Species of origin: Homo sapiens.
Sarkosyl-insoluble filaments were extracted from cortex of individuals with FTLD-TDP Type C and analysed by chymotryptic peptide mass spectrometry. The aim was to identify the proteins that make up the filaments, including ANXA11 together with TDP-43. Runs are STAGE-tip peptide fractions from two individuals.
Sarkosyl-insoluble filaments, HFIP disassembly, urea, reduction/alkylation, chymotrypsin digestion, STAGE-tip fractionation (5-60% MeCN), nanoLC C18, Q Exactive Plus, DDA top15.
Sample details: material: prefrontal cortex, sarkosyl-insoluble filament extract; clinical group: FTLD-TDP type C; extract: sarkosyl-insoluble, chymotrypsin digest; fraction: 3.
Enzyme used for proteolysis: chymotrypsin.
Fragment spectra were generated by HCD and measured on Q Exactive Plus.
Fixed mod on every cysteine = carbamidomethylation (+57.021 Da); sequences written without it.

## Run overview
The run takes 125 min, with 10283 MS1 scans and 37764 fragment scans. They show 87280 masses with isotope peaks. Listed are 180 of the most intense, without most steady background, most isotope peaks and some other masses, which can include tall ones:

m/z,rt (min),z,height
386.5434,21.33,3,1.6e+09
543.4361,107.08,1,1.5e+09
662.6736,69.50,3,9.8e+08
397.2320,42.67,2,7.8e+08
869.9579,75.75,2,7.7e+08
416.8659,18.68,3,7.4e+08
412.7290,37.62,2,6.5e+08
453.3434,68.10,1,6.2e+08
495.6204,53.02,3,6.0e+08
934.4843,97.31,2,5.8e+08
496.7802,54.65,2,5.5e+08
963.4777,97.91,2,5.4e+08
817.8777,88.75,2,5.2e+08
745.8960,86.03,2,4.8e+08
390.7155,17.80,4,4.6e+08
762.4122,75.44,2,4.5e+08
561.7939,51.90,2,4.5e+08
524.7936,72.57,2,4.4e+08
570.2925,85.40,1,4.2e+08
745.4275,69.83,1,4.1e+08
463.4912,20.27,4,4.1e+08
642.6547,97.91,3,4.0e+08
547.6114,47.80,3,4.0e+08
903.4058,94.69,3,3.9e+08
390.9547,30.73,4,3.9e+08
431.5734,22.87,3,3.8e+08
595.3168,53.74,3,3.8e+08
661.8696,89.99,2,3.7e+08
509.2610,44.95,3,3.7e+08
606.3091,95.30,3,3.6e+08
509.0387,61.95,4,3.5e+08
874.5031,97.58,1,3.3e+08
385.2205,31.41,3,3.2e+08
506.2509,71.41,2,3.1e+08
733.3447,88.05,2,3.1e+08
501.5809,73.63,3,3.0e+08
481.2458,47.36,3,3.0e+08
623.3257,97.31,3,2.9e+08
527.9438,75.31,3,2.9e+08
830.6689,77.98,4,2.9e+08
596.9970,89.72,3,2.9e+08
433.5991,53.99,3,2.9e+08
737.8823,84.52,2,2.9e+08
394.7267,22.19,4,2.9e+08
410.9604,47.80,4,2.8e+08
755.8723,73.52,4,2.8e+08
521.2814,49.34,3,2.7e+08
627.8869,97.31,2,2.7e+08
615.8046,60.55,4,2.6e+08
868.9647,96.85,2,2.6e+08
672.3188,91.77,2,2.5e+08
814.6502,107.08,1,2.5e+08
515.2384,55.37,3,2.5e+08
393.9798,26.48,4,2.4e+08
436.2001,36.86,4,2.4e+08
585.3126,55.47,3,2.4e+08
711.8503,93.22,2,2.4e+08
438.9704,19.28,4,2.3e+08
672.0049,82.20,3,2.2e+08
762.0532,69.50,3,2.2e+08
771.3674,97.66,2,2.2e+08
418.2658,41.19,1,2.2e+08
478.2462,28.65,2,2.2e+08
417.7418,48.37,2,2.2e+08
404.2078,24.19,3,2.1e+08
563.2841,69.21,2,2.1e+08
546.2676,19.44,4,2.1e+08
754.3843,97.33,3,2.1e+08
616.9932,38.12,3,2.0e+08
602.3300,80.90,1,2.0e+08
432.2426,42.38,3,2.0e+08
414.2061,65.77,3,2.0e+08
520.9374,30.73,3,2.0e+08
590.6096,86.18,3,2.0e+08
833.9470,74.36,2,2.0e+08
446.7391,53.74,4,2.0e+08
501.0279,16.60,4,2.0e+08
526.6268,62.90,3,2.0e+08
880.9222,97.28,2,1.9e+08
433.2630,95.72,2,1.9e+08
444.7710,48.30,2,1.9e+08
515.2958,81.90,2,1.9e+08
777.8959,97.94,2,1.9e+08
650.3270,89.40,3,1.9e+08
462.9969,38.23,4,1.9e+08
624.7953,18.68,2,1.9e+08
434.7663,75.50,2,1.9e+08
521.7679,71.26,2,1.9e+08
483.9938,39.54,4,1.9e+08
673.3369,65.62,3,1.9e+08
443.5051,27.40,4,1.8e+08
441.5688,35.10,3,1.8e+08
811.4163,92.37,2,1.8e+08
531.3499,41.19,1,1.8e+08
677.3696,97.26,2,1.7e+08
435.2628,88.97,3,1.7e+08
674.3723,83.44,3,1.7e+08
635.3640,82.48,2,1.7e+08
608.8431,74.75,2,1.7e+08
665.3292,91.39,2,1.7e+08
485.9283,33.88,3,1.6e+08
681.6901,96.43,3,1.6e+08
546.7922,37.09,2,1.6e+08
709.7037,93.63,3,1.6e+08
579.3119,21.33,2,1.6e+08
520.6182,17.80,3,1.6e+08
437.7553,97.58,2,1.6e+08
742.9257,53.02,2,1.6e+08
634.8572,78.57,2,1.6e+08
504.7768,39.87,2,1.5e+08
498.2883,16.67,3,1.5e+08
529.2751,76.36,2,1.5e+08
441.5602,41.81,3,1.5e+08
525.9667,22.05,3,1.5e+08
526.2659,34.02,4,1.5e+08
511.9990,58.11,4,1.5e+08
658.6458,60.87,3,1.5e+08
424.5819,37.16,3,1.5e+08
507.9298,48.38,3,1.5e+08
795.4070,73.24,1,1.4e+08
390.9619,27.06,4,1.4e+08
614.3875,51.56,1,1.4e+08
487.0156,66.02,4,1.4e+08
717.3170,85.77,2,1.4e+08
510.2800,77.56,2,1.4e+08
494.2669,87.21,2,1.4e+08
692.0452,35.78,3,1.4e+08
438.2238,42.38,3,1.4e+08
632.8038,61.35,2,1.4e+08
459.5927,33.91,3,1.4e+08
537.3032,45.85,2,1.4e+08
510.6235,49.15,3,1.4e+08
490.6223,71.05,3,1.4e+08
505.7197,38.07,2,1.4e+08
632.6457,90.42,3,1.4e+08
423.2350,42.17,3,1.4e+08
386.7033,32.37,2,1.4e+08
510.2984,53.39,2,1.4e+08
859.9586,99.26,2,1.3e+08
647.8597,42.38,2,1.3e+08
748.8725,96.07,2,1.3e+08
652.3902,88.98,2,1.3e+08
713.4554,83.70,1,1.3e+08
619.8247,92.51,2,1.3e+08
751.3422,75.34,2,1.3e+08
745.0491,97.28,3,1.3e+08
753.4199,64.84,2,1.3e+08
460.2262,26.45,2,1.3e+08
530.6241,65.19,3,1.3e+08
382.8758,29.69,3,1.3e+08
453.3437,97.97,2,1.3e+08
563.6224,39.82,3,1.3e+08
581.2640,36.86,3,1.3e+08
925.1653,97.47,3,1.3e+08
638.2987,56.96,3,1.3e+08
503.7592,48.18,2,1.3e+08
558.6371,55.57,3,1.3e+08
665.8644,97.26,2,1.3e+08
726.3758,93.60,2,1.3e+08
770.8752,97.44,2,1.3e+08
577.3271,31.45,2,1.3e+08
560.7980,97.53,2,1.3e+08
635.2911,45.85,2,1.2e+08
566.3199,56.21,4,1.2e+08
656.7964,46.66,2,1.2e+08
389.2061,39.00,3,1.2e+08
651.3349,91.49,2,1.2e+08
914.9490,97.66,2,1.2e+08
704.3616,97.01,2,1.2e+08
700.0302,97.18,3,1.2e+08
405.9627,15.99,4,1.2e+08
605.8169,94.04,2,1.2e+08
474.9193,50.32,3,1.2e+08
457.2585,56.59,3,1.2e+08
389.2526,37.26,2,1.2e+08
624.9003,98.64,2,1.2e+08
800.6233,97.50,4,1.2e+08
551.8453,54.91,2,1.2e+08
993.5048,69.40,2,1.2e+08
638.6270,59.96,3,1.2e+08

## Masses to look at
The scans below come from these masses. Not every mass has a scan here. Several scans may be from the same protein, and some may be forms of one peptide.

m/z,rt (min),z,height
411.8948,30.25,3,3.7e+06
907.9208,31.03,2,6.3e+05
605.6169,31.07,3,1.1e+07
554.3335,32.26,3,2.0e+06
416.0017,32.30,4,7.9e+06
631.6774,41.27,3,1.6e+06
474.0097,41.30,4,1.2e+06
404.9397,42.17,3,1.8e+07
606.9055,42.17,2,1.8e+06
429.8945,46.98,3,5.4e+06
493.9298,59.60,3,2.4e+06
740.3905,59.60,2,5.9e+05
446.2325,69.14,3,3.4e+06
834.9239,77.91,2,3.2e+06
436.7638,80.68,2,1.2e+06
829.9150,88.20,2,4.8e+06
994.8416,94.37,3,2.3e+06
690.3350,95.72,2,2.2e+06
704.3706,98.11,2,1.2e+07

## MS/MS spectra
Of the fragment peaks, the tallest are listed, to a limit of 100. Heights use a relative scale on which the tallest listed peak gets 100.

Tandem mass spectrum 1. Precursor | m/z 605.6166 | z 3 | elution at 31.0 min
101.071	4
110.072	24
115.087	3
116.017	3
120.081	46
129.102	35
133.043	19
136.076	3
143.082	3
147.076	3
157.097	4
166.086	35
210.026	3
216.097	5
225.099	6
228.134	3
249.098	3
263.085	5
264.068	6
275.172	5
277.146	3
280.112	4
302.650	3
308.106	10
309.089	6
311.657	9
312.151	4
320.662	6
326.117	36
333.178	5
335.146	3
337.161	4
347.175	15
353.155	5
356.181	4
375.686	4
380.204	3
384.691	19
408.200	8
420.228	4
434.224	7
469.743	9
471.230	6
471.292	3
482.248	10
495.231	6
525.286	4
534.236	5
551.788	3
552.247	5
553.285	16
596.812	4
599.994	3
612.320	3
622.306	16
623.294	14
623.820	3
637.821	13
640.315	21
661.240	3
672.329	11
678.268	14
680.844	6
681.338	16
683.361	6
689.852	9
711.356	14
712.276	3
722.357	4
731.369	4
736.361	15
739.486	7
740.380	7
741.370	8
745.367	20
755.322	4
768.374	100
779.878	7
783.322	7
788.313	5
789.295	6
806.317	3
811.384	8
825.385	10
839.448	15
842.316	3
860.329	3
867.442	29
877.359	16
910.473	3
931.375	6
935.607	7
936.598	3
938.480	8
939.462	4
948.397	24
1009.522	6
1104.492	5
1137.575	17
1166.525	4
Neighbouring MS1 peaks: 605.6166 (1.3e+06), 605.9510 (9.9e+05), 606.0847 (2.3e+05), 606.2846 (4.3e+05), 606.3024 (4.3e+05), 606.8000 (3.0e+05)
Peptide call: RGPNGASAGVAAQHSQCF
Certainty: 99%
From: Pyruvate dehydrogenase E1 component subunit beta, mitochondrial (PDHB, P11177)
Assigned peaks: 166.086 = y1 | 326.117 = y2 | 678.268 = y5 | 806.317 = y6 | 877.359 = y7 | 948.397 = y8 | 1104.492 = y10 | 482.248 = b5 | 553.285 = b6 | 277.146 = b6++ | 640.315 = b7 | 320.662 = b7++ | 711.356 = b8 | 356.181 = b8++ | 768.374 = b9 | 384.691 = b9++ | 867.442 = b10 | 434.224 = b10++ | 938.480 = b11 | 469.743 = b11++ | 1009.522 = b12 | 1137.575 = b13 | 637.821 = b14++ | 681.338 = b15++ | 745.367 = b16++ | 825.385 = b17++ | 308.106 = y2-H2O | 661.240 = y5-NH3 | 788.313 = y6-H2O | 789.295 = y6-NH3 | 860.329 = y7-NH3 | 931.375 = y8-NH3 | 408.200 = b4-NH3 | 622.306 = b7-H2O | 623.294 = b7-NH3 | 311.657 = b7-H2O++ | 312.151 = b7-NH3++ | 347.175 = b8-H2O++ | 375.686 = b9-H2O++ | 672.329 = b15-H2O++ | 736.361 = b16-H2O++ | 525.286 = a6 | 612.320 = a7 | 683.361 = a8 | 740.380 = a9 | 839.448 = a10 | 115.087 = internal AA-CO | 129.102 = internal GV-CO | 143.082 = internal AA | 157.097 = internal GV | 216.097 = internal SQ | 225.099 = internal HS | 228.134 = internal AGV | 335.146 = internal QHS-H2O | 337.161 = internal AQH | 353.155 = internal QHS | 101.071 = imm Q | 110.072 = imm H | 120.081 = imm F | 133.043 = imm C(cam)

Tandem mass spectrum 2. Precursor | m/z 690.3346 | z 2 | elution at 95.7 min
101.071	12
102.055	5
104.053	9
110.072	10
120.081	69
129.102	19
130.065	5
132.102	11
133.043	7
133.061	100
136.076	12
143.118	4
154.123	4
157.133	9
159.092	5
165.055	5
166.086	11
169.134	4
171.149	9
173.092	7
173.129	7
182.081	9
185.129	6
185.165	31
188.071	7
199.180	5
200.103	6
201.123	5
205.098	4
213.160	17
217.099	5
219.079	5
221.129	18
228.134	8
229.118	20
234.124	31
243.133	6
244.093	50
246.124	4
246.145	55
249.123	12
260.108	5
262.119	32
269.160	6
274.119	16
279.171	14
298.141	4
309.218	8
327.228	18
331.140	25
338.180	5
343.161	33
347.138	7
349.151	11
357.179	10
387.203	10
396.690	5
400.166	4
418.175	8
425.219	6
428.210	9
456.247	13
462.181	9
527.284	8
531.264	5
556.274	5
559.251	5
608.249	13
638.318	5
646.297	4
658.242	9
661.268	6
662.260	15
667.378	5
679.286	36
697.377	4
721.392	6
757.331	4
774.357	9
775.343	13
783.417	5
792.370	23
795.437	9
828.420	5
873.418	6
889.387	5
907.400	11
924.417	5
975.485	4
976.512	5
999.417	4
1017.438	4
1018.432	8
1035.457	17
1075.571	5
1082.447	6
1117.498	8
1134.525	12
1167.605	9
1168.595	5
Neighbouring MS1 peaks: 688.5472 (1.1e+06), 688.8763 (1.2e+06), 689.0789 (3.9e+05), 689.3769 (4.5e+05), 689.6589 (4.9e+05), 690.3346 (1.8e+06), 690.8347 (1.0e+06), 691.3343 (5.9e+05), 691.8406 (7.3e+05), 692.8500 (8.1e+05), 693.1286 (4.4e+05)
Peptide call: NFSMQAIDQVIN
Certainty: 99%
From: Pyruvate dehydrogenase E1 component subunit beta, mitochondrial (PDHB, P11177)
Assigned peaks: 133.061 = y1 | 246.145 = y2 | 262.119 = b2 | 349.151 = b3 | 608.249 = b5 | 679.286 = b6 | 792.370 = b7 | 907.400 = b8 | 1035.457 = b9 | 1134.525 = b10 | 228.134 = y2-H2O | 229.118 = y2-NH3 | 456.247 = y4-NH3 | 331.140 = b3-H2O | 462.181 = b4-H2O | 662.260 = b6-NH3 | 774.357 = b7-H2O | 775.343 = b7-NH3 | 889.387 = b8-H2O | 1017.438 = b9-H2O | 1018.432 = b9-NH3 | 1117.498 = b10-NH3 | 234.124 = a2 | 157.133 = internal AI-CO | 185.129 = internal AI | 185.165 = internal VI-CO | 200.103 = internal QA | 213.160 = internal VI | 219.079 = internal SM | 244.093 = internal DQ | 260.108 = internal MQ | 343.161 = internal DQV | 347.138 = internal SMQ | 357.179 = internal IDQ | 418.175 = internal SMQA | 101.071 = imm Q | 104.053 = imm M | 120.081 = imm F

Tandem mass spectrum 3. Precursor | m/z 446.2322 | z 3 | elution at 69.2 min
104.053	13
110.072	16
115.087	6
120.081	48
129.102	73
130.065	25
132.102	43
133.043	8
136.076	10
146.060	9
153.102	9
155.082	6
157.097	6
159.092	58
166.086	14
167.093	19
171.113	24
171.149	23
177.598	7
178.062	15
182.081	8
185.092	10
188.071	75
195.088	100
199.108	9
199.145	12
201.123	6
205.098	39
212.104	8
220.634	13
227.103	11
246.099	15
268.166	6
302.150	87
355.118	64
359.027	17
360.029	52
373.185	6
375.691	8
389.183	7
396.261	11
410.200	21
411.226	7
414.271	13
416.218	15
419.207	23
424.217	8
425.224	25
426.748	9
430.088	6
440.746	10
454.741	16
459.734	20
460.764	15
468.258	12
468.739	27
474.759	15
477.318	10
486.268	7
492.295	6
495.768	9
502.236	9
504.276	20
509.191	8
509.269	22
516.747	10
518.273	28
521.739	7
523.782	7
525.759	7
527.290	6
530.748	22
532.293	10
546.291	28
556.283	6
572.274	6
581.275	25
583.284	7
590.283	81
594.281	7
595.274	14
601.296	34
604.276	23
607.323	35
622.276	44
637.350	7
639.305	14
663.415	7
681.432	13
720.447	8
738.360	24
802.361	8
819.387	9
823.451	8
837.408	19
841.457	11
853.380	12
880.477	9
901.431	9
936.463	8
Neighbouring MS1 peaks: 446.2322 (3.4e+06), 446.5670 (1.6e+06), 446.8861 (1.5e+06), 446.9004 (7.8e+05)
Peptide call: GHCPGLKVVSPW
Certainty: 99%
From: Pyruvate dehydrogenase E1 component subunit beta, mitochondrial (PDHB, P11177)
Assigned peaks: 205.098 = y1 | 302.150 = y2 | 389.183 = y3 | 195.088 = b2 | 355.118 = b3 | 178.062 = b3++ | 509.191 = b5 | 622.276 = b6 | 375.691 = b7++ | 425.224 = b8++ | 474.759 = b9++ | 518.273 = b10++ | 416.218 = b8-H2O++ | 509.269 = b10-H2O++ | 167.093 = a2 | 594.281 = a6 | 268.166 = internal PGL | 396.261 = internal PGLK | 414.271 = internal KVVS | 110.072 = imm H | 133.043 = imm C(cam) | 159.092 = imm W

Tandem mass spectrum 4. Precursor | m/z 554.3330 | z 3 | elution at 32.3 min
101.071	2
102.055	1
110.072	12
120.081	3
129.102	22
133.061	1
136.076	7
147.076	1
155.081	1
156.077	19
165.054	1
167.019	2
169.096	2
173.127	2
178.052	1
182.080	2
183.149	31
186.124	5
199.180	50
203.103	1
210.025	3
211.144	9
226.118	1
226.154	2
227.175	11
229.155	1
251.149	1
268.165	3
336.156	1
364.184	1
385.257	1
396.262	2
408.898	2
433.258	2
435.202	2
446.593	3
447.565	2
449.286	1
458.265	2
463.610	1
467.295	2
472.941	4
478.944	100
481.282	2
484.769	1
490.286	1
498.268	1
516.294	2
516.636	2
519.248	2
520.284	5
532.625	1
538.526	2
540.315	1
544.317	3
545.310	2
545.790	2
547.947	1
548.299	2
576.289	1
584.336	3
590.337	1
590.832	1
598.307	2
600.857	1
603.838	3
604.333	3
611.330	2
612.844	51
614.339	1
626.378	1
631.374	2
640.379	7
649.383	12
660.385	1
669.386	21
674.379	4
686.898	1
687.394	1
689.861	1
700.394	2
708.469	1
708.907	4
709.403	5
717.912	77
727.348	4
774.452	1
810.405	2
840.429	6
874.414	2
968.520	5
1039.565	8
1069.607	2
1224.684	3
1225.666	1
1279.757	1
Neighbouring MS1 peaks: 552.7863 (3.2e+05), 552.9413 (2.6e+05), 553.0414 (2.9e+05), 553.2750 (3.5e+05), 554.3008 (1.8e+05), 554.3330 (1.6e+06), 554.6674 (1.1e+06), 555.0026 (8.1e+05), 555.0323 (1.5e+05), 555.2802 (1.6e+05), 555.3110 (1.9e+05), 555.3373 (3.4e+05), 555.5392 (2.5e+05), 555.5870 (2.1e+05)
Peptide call: LIPIGKAKIERQGTH
Certainty: 99%
From: Pyruvate dehydrogenase E1 component subunit beta, mitochondrial (PDHB, P11177)
Assigned peaks: 156.077 = y1 | 598.307 = y5 | 727.348 = y6 | 364.184 = y6++ | 840.429 = y7 | 968.520 = y8 | 484.769 = y8++ | 1039.565 = y9 | 520.284 = y9++ | 584.336 = y10++ | 1224.684 = y11 | 612.844 = y11++ | 669.386 = y12++ | 446.593 = y12+++ | 717.912 = y13++ | 478.944 = y13+++ | 774.452 = y14++ | 516.636 = y14+++ | 227.175 = b2 | 603.838 = y11-H2O++ | 604.333 = y11-NH3++ | 660.385 = y12-H2O++ | 708.907 = y13-H2O++ | 709.403 = y13-NH3++ | 199.180 = a2 | 183.149 = internal IP-CO | 186.124 = internal GK | 211.144 = internal IP | 268.165 = internal PIG | 385.257 = internal GKAK | 396.262 = internal PIGK | 467.295 = internal PIGKA | 101.071 = imm Q | 102.055 = imm E | 110.072 = imm H

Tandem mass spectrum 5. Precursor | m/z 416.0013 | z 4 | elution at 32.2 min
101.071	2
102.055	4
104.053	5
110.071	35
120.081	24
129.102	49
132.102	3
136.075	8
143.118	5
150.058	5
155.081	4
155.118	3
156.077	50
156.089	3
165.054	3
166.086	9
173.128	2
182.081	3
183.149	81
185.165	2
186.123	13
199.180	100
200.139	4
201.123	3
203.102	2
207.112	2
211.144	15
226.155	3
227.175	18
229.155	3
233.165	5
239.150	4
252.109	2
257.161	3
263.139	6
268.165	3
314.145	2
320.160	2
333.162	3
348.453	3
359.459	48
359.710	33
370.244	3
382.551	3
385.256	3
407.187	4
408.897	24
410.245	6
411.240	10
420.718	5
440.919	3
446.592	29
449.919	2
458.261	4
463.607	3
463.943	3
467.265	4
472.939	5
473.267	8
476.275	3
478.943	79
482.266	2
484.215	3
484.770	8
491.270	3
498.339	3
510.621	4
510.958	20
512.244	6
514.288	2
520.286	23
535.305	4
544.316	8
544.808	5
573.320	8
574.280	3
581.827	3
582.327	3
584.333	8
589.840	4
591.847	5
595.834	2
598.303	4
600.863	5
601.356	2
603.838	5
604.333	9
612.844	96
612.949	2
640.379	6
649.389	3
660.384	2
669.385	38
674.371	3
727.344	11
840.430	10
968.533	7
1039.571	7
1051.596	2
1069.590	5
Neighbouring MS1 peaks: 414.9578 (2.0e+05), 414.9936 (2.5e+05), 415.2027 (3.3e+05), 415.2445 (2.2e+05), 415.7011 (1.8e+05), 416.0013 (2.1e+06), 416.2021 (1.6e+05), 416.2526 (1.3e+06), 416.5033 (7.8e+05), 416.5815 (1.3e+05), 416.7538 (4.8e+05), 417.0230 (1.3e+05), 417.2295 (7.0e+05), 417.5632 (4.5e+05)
The same neutral mass as scan 4, at another charge and at about the same time. The peaks in common include that scan's y8++, y9, y9++, y10++, y11++, y12++, y12+++ and y13+++.
Peptide call: LIPIGKAKIERQGTH
Certainty: 99%
From: Pyruvate dehydrogenase E1 component subunit beta, mitochondrial (PDHB, P11177)
Assigned peaks: 156.077 = y1 | 314.145 = y3 | 598.303 = y5 | 727.344 = y6 | 840.430 = y7 | 420.718 = y7++ | 968.533 = y8 | 484.770 = y8++ | 1039.571 = y9 | 520.286 = y9++ | 584.333 = y10++ | 612.844 = y11++ | 408.897 = y11+++ | 669.385 = y12++ | 446.592 = y12+++ | 478.943 = y13+++ | 359.459 = y13++++ | 227.175 = b2 | 603.838 = y11-H2O++ | 604.333 = y11-NH3++ | 660.384 = y12-H2O++ | 199.180 = a2 | 183.149 = internal IP-CO | 186.123 = internal GK | 200.139 = internal KA | 211.144 = internal IP | 257.161 = internal GKA | 268.165 = internal PIG | 370.244 = internal IGKA | 385.256 = internal GKAK | 101.071 = imm Q | 102.055 = imm E | 110.071 = imm H | 359.710 = y13++++ 13C

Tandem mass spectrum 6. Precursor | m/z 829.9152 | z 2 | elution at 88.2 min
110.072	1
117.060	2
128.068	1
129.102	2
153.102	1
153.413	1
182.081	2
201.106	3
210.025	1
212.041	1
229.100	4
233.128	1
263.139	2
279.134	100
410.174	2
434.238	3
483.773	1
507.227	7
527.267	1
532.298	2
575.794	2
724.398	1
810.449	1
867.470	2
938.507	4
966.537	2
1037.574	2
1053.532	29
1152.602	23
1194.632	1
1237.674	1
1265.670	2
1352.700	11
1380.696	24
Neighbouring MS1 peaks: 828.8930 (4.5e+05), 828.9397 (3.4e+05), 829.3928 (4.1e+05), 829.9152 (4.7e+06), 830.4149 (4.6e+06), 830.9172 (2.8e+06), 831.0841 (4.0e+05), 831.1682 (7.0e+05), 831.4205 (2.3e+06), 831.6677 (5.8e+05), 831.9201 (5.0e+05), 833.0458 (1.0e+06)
Peptide call: DAPAVRVTGADVPMPY
Certainty: 99%
From: Pyruvate dehydrogenase E1 component subunit beta, mitochondrial (PDHB, P11177)
Assigned peaks: 182.081 = y1 | 279.134 = y2 | 410.174 = y3 | 507.227 = y4 | 810.449 = b8 | 867.470 = b9 | 434.238 = b9++ | 938.507 = b10 | 1053.532 = b11 | 527.267 = b11++ | 1152.602 = b12 | 1380.696 = b14 | 1352.700 = a14 | 201.106 = internal PM-CO | 229.100 = internal PM

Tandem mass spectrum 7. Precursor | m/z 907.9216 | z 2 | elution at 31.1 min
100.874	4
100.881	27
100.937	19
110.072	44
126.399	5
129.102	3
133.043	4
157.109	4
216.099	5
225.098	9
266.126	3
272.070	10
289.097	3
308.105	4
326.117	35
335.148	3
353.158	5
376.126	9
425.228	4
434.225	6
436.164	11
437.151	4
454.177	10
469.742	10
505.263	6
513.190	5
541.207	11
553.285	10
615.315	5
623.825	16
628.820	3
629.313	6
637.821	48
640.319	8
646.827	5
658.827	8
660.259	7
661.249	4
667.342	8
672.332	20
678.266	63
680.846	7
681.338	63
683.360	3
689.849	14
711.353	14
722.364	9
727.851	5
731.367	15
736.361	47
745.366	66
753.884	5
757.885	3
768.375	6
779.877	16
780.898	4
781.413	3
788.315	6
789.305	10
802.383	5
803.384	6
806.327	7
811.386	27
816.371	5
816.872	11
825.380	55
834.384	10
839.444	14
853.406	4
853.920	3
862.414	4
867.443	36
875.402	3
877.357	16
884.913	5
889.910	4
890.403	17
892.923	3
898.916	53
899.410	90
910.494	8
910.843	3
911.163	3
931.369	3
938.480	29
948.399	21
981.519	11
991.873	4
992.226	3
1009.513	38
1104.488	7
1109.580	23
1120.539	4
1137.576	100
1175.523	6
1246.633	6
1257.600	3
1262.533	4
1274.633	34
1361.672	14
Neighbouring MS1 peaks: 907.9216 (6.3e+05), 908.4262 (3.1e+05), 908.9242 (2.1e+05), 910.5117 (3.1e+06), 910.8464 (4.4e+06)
The same neutral mass as scan 1, in a different charge state and at about the same time. Shared peaks include that scan's b16++, b17++, y2, y5, y6, y7, y8 and y10.
Peptide call: RGPNGASAGVAAQHSQCF
Certainty: 99%
From: Pyruvate dehydrogenase E1 component subunit beta, mitochondrial (PDHB, P11177)
Assigned peaks: 326.117 = y2 | 454.177 = y3 | 541.207 = y4 | 678.266 = y5 | 806.327 = y6 | 877.357 = y7 | 948.399 = y8 | 1104.488 = y10 | 1175.523 = y11 | 425.228 = b4 | 553.285 = b6 | 640.319 = b7 | 711.353 = b8 | 768.375 = b9 | 867.443 = b10 | 434.225 = b10++ | 938.480 = b11 | 469.742 = b11++ | 1009.513 = b12 | 505.263 = b12++ | 1137.576 = b13 | 1274.633 = b14 | 637.821 = b14++ | 1361.672 = b15 | 681.338 = b15++ | 745.366 = b16++ | 825.380 = b17++ | 308.105 = y2-H2O | 436.164 = y3-H2O | 437.151 = y3-NH3 | 660.259 = y5-H2O | 788.315 = y6-H2O | 789.305 = y6-NH3 | 931.369 = y8-NH3 | 1257.600 = b14-NH3 | 628.820 = b14-H2O++ | 629.313 = b14-NH3++ | 672.332 = b15-H2O++ | 736.361 = b16-H2O++ | 816.371 = b17-H2O++ | 816.872 = b17-NH3++ | 683.360 = a8 | 839.444 = a10 | 981.519 = a12 | 1109.580 = a13 | 1246.633 = a14 | 898.916 = parent-H2O++ | 899.410 = parent-NH3++ | 216.099 = internal SQ | 225.098 = internal HS | 266.126 = internal QH | 289.097 = internal QC | 335.148 = internal QHS-H2O | 353.158 = internal QHS | 376.126 = internal SQC | 513.190 = internal HSQC | 110.072 = imm H | 133.043 = imm C(cam)

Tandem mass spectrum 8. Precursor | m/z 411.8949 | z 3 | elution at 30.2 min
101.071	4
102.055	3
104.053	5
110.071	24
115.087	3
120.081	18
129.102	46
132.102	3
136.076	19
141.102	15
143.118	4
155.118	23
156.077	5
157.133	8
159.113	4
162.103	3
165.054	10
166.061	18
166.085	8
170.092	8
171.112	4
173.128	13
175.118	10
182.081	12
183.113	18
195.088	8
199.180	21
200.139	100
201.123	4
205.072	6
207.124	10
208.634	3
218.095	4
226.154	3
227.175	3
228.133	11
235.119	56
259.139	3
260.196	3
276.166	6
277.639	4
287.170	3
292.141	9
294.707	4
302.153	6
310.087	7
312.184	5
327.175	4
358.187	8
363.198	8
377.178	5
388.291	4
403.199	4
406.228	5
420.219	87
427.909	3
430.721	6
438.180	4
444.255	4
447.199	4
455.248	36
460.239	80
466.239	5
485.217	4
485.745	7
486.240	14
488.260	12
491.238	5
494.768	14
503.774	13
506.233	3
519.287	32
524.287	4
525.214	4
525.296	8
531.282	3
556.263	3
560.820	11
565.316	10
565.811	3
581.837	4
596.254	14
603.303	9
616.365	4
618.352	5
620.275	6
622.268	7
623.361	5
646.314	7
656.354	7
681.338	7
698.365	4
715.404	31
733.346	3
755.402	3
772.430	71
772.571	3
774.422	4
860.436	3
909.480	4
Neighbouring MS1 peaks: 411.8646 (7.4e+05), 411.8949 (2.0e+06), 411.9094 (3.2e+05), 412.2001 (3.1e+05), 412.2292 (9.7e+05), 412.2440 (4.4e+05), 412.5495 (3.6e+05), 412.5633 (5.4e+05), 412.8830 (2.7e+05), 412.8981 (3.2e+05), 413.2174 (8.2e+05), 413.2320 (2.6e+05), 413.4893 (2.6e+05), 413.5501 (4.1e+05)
Peptide call: NIPHGPVVGSTR
Certainty: 99%
From: Emerin (EMD, P50402)
Assigned peaks: 175.118 = y1 | 276.166 = y2 | 363.198 = y3 | 420.219 = y4 | 519.287 = y5 | 618.352 = y6 | 715.404 = y7 | 772.430 = y8 | 909.480 = y9 | 455.248 = y9++ | 503.774 = y10++ | 228.133 = b2 | 259.139 = y2-NH3 | 755.402 = y8-NH3 | 494.768 = y10-H2O++ | 698.365 = b7-NH3 | 200.139 = a2 | 292.141 = internal PHG | 488.260 = internal PHGPV | 110.071 = imm H

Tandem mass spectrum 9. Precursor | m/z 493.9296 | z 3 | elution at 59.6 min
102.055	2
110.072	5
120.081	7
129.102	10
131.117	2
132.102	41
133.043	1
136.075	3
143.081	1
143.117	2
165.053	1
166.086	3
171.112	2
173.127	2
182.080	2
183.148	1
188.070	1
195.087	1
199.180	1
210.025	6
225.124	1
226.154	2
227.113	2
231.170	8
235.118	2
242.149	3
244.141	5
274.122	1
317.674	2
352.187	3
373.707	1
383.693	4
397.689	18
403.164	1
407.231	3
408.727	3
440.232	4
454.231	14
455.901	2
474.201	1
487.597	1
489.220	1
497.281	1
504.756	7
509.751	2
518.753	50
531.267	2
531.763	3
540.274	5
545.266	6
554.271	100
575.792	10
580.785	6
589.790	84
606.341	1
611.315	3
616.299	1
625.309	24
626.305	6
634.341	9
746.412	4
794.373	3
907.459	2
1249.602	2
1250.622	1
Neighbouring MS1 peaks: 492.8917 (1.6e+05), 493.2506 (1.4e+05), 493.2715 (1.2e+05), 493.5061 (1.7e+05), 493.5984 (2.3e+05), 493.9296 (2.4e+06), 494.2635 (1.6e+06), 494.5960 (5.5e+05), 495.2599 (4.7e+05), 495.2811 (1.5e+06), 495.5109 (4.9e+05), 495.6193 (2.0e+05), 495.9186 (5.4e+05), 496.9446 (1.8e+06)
Peptide call: SRPVGHCLEAAAVL
Certainty: 99%
From: Pyruvate dehydrogenase E1 component subunit beta, mitochondrial (PDHB, P11177)
Assigned peaks: 132.102 = y1 | 231.170 = y2 | 244.141 = b2 | 497.281 = b5 | 634.341 = b6 | 317.674 = b6++ | 794.373 = b7 | 397.689 = b7++ | 907.459 = b8 | 454.231 = b8++ | 518.753 = b9++ | 554.271 = b10++ | 589.790 = b11++ | 1249.602 = b12 | 625.309 = b12++ | 227.113 = b2-NH3 | 509.751 = b9-H2O++ | 545.266 = b10-H2O++ | 580.785 = b11-H2O++ | 616.299 = b12-H2O++ | 143.081 = internal AA | 143.117 = internal AV-CO | 171.112 = internal AV | 195.087 = internal GH | 242.149 = internal AAV | 274.122 = internal CL | 403.164 = internal CLE | 474.201 = internal CLEA | 102.055 = imm E | 110.072 = imm H | 133.043 = imm C(cam)

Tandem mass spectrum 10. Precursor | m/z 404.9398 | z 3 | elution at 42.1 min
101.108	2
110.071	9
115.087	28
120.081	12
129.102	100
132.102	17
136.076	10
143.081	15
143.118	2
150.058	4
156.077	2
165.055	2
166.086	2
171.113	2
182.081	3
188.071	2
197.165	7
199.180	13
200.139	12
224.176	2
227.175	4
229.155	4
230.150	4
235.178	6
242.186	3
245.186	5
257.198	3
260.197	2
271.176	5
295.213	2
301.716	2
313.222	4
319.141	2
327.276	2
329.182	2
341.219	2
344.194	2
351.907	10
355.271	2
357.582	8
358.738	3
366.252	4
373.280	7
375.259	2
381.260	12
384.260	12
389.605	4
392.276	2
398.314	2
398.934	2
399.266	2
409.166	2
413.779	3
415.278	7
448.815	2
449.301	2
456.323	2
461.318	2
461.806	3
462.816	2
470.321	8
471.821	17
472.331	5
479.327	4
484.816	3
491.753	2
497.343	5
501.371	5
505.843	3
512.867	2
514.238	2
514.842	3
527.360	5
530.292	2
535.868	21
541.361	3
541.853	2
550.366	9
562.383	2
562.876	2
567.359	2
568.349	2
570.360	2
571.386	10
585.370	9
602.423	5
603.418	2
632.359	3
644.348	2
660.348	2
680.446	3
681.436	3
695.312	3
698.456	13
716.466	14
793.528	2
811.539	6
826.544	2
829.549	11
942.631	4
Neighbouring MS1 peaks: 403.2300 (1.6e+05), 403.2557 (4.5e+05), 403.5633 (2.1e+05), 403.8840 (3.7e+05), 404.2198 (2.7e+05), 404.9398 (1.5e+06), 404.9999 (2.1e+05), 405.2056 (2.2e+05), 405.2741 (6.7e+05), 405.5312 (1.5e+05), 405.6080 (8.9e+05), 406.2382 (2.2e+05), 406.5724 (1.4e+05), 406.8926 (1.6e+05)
Peptide call: KKLLNDKKIL
Certainty: 95%
From: Kinesin-like protein KIF6 (KIF6, Q6ZMV9)
Assigned peaks: 132.102 = y1 | 245.186 = y2 | 373.280 = y3 | 501.371 = y4 | 257.198 = b2 | 129.102 = b2++ | 242.186 = b4++ | 484.816 = b8++ | 541.361 = b9++ | 227.175 = y2-H2O | 355.271 = y3-H2O | 101.108 = a1 | 398.934 = parent-H2O+++ | 399.266 = parent-NH3+++ | 341.219 = internal LLN
Further peaks fit a co-eluting peptide: KIAAIKKQLLS, charge 3, m/z 404.94; its peaks: 313.222 = b3 | 384.260 = b4 | 497.343 = b5 | 716.466 = y6 | 829.549 = y7

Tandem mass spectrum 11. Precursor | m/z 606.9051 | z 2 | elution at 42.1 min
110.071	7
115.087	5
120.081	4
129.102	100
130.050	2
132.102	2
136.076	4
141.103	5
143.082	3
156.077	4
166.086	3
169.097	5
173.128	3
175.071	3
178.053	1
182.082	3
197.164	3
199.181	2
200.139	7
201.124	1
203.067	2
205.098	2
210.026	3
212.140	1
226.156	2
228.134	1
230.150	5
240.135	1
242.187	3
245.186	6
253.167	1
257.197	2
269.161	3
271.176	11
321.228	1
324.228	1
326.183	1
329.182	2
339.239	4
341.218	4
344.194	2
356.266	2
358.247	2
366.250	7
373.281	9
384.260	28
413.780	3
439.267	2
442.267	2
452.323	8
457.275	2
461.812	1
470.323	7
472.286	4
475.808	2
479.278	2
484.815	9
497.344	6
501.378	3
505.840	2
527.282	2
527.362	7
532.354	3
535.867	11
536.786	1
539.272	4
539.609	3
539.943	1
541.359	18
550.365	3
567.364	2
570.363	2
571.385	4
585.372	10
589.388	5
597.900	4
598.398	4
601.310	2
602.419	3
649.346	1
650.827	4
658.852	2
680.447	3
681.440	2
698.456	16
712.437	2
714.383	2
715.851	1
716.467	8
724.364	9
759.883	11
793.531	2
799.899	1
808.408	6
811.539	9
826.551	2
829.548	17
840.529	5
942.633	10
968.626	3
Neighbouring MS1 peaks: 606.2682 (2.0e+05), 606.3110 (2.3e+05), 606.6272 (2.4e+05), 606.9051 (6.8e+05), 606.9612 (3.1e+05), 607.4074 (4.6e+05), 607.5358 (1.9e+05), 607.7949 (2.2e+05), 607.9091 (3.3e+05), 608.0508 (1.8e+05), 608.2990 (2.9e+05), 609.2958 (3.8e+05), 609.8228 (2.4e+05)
Peptide call: KNTLLAAKKII
Certainty: 85%
Close rivals: IRLSLEKKLL (confidence 5%)
Assigned peaks for the first candidate: 132.102 = y1 | 245.186 = y2 | 373.281 = y3 | 501.378 = y4 | 344.194 = b3 | 457.275 = b4 | 570.363 = b5 | 712.437 = b7 | 840.529 = b8 | 968.626 = b9 | 484.815 = b9++ | 541.359 = b10++ | 326.183 = b3-H2O | 439.267 = b4-H2O | 475.808 = b9-H2O++ | 532.354 = b10-H2O++ | 597.900 = parent-H2O++ | 598.398 = parent-NH3++

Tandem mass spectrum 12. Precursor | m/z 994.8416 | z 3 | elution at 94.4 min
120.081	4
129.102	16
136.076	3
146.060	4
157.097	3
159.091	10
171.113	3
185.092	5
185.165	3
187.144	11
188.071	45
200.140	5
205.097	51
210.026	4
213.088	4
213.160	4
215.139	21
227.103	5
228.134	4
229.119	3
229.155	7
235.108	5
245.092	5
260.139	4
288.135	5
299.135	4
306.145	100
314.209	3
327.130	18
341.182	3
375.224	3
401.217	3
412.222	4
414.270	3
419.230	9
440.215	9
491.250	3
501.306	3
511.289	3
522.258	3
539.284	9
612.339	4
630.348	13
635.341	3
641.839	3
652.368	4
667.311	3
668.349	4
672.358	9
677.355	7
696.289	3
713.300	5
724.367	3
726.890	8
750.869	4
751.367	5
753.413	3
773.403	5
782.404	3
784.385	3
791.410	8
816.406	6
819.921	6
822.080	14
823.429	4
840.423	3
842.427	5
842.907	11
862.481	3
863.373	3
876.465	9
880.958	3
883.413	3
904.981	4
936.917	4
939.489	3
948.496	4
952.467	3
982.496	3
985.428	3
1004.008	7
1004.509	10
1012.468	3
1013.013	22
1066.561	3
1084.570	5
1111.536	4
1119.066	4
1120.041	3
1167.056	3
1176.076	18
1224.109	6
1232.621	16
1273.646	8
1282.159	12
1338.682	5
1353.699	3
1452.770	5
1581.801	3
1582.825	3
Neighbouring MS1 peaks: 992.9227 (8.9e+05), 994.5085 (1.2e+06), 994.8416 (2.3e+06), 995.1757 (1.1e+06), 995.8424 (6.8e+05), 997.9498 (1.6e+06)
Peptide call: LTKASEPDKNPTAVEGLGSEPDNLVITW isolated at M+1
Certainty: 99%
From: Neuronal cell adhesion molecule (NRCAM, Q92823)
Assigned peaks: 205.097 = y1 | 306.145 = y2 | 419.230 = y3 | 215.139 = b2 | 414.270 = b4 | 501.306 = b5 | 630.348 = b6 | 842.427 = b8 | 1084.570 = b10 | 641.839 = b12++ | 1353.699 = b13 | 677.355 = b13++ | 1452.770 = b14 | 726.890 = b14++ | 1581.801 = b15 | 791.410 = b15++ | 819.921 = b16++ | 876.465 = b17++ | 904.981 = b18++ | 948.496 = b19++ | 1013.013 = b20++ | 1119.066 = b22++ | 1176.076 = b23++ | 1232.621 = b24++ | 1282.159 = b25++ | 1338.682 = b26++ | 288.135 = y2-H2O | 401.217 = y3-H2O | 939.489 = y8-H2O | 612.339 = b6-H2O | 1066.561 = b10-H2O | 668.349 = b13-H2O++ | 782.404 = b15-H2O++ | 1004.008 = b20-H2O++ | 1004.509 = b20-NH3++ | 1167.056 = b23-H2O++ | 1224.109 = b24-NH3++ | 1273.646 = b25-NH3++ | 187.144 = a2 | 171.113 = internal AV | 185.092 = internal PD-CO | 185.165 = internal LV-CO | 200.140 = internal KA | 213.088 = internal PD | 213.160 = internal LV | 227.103 = internal EP | 228.134 = internal NL | 229.119 = internal VE | 314.209 = internal VIT | 327.130 = internal PDN | 341.182 = internal PDK | 440.215 = internal PDNL | 539.284 = internal PDNLV | 652.368 = internal PDNLVI | 159.091 = imm W

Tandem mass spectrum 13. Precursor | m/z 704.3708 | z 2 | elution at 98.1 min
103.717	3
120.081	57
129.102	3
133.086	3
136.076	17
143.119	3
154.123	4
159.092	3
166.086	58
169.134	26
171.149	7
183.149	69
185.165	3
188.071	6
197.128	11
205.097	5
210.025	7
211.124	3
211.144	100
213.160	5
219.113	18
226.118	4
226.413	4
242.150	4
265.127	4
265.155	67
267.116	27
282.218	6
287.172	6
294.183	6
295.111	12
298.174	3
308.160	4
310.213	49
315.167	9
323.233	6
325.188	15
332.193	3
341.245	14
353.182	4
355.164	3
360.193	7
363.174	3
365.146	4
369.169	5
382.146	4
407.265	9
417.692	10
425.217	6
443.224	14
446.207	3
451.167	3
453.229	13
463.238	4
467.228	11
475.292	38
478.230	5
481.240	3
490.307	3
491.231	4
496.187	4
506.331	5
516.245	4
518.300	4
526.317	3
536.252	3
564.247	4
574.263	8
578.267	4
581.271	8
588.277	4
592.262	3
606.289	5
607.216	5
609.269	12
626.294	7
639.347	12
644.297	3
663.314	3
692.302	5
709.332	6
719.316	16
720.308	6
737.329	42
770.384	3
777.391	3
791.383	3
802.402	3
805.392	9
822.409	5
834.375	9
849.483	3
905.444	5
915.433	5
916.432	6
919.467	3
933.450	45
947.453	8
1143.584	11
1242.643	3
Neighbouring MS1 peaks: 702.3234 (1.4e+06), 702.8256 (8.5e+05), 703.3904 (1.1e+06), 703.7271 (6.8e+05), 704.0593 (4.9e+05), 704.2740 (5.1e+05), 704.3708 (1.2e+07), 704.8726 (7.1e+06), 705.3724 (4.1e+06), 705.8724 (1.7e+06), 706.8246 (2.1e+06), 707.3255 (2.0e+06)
Peptide call: YMSGGLQPVPIVF
Certainty: 99%
From: Pyruvate dehydrogenase E1 component subunit beta, mitochondrial (PDHB, P11177)
Assigned peaks: 166.086 = y1 | 265.155 = y2 | 475.292 = y4 | 295.111 = b2 | 382.146 = b3 | 496.187 = b5 | 609.269 = b6 | 737.329 = b7 | 834.375 = b8 | 933.450 = b9 | 1143.584 = b11 | 1242.643 = b12 | 719.316 = b7-H2O | 720.308 = b7-NH3 | 915.433 = b9-H2O | 916.432 = b9-NH3 | 267.116 = a2 | 581.271 = a6 | 709.332 = a7 | 294.183 = internal PVP | 310.213 = internal VPI | 315.167 = internal SGGL | 325.188 = internal QPV | 407.265 = internal PVPI | 506.331 = internal PVPIV | 120.081 = imm F | 136.076 = imm Y

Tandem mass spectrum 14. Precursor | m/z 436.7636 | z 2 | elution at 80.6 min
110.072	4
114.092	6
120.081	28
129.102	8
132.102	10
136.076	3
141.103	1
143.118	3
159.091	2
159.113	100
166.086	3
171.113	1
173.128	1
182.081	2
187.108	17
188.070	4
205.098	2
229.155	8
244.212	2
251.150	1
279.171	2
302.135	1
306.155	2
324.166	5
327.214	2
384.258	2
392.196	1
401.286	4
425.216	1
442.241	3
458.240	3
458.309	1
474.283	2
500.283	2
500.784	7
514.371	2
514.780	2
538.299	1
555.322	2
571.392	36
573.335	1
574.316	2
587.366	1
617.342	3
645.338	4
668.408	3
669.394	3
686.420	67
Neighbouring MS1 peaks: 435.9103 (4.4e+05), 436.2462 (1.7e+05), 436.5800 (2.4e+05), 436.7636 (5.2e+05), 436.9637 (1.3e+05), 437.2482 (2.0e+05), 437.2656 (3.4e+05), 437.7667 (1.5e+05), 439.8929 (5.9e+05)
Peptide call: SVDGIRLL
Certainty: 99%
From: Glutamate receptor-interacting protein 1 (GRIP1, Q9Y3R0)
Assigned peaks: 132.102 = y1 | 401.286 = y3 | 514.371 = y4 | 571.392 = y5 | 686.420 = y6 | 187.108 = b2 | 302.135 = b3 | 114.092 = y1-H2O | 384.258 = y3-NH3 | 668.408 = y6-H2O | 669.394 = y6-NH3 | 159.113 = a2 | 143.118 = internal GI-CO | 171.113 = internal GI | 327.214 = internal GIR | 442.241 = internal DGIR

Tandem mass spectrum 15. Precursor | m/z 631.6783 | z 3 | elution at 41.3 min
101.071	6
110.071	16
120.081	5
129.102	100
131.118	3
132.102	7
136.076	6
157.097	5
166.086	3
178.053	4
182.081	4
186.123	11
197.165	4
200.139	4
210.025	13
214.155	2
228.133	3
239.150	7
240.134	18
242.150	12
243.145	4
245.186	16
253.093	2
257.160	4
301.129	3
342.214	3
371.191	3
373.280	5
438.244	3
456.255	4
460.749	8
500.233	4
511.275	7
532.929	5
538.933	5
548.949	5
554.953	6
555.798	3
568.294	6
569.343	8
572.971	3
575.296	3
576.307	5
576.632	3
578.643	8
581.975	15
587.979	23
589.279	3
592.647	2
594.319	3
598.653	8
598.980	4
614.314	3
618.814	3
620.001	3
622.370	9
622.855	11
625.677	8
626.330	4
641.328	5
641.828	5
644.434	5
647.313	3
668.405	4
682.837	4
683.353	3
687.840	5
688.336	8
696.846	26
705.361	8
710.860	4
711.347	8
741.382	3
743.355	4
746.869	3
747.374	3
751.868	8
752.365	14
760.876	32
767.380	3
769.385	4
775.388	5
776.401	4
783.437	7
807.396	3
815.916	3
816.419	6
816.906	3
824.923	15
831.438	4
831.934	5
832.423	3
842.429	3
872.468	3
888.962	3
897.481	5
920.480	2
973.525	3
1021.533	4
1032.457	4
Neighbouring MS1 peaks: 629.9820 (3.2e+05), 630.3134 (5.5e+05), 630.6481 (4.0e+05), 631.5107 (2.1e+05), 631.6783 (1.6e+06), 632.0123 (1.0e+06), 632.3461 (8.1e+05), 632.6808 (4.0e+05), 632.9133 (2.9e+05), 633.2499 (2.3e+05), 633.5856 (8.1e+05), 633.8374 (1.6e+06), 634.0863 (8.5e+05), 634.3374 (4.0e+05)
Peptide call: VGGKNIVDHTNEQQKIL
Certainty: 99%
From: Kinesin-like protein KIF3B (KIF3B, O15066)
Assigned peaks: 132.102 = y1 | 245.186 = y2 | 373.280 = y3 | 872.468 = y7 | 973.525 = y8 | 555.798 = y9++ | 776.401 = y13++ | 897.481 = y16++ | 598.653 = y16+++ | 157.097 = b2 | 342.214 = b4 | 456.255 = b5 | 569.343 = b6 | 668.405 = b7 | 783.437 = b8 | 920.480 = b9 | 460.749 = b9++ | 1021.533 = b10 | 511.275 = b10++ | 568.294 = b11++ | 696.846 = b13++ | 760.876 = b14++ | 824.923 = b15++ | 831.438 = y14-H2O++ | 831.934 = y14-NH3++ | 888.962 = y16-NH3++ | 438.244 = b5-H2O | 687.840 = b13-H2O++ | 688.336 = b13-NH3++ | 751.868 = b14-H2O++ | 752.365 = b14-NH3++ | 815.916 = b15-H2O++ | 816.419 = b15-NH3++ | 129.102 = a2 | 186.123 = a3 | 625.677 = parent-H2O+++ | 200.139 = internal NI-CO | 228.133 = internal NI | 243.145 = internal KN | 253.093 = internal DH | 257.160 = internal QK | 101.071 = imm Q | 110.071 = imm H

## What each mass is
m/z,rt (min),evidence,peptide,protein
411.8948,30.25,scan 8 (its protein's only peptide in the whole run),NIPHGPVVGSTR,EMD (rests on one peptide)
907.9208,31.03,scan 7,RGPNGASAGVAAQHSQCF,PDHB
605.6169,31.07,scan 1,RGPNGASAGVAAQHSQCF,PDHB
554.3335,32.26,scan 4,LIPIGKAKIERQGTH,PDHB
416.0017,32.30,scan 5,LIPIGKAKIERQGTH,PDHB
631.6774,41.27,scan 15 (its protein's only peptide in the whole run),VGGKNIVDHTNEQQKIL,KIF3B (rests on one peptide)
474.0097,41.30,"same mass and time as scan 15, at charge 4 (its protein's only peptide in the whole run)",VGGKNIVDHTNEQQKIL,KIF3B (rests on one peptide)
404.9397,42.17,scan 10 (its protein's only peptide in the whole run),KKLLNDKKIL,KIF6 (rests on one peptide)
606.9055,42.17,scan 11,KNTLLAAKKII,-
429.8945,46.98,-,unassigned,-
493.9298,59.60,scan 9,SRPVGHCLEAAAVL,PDHB
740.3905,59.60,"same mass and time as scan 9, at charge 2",SRPVGHCLEAAAVL,PDHB
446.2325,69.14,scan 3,GHCPGLKVVSPW,PDHB
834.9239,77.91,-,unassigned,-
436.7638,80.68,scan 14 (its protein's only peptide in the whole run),SVDGIRLL,GRIP1 (rests on one peptide)
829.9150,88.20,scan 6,DAPAVRVTGADVPMPY,PDHB
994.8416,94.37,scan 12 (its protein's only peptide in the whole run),LTKASEPDKNPTAVEGLGSEPDNLVITW isolated at M+1,NRCAM (rests on one peptide)
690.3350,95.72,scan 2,NFSMQAIDQVIN,PDHB
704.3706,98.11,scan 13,YMSGGLQPVPIVF,PDHB

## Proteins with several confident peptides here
- Scans 1, 2, 3, 4, 5, 6, 7, 9 and 13: 7 peptides of Pyruvate dehydrogenase E1 component subunit beta, mitochondrial (PDHB, P11177). These scans cover residues 114-125, 132-162, 167-178, 222-236, 243-256 and 319-334 of its 359 residues.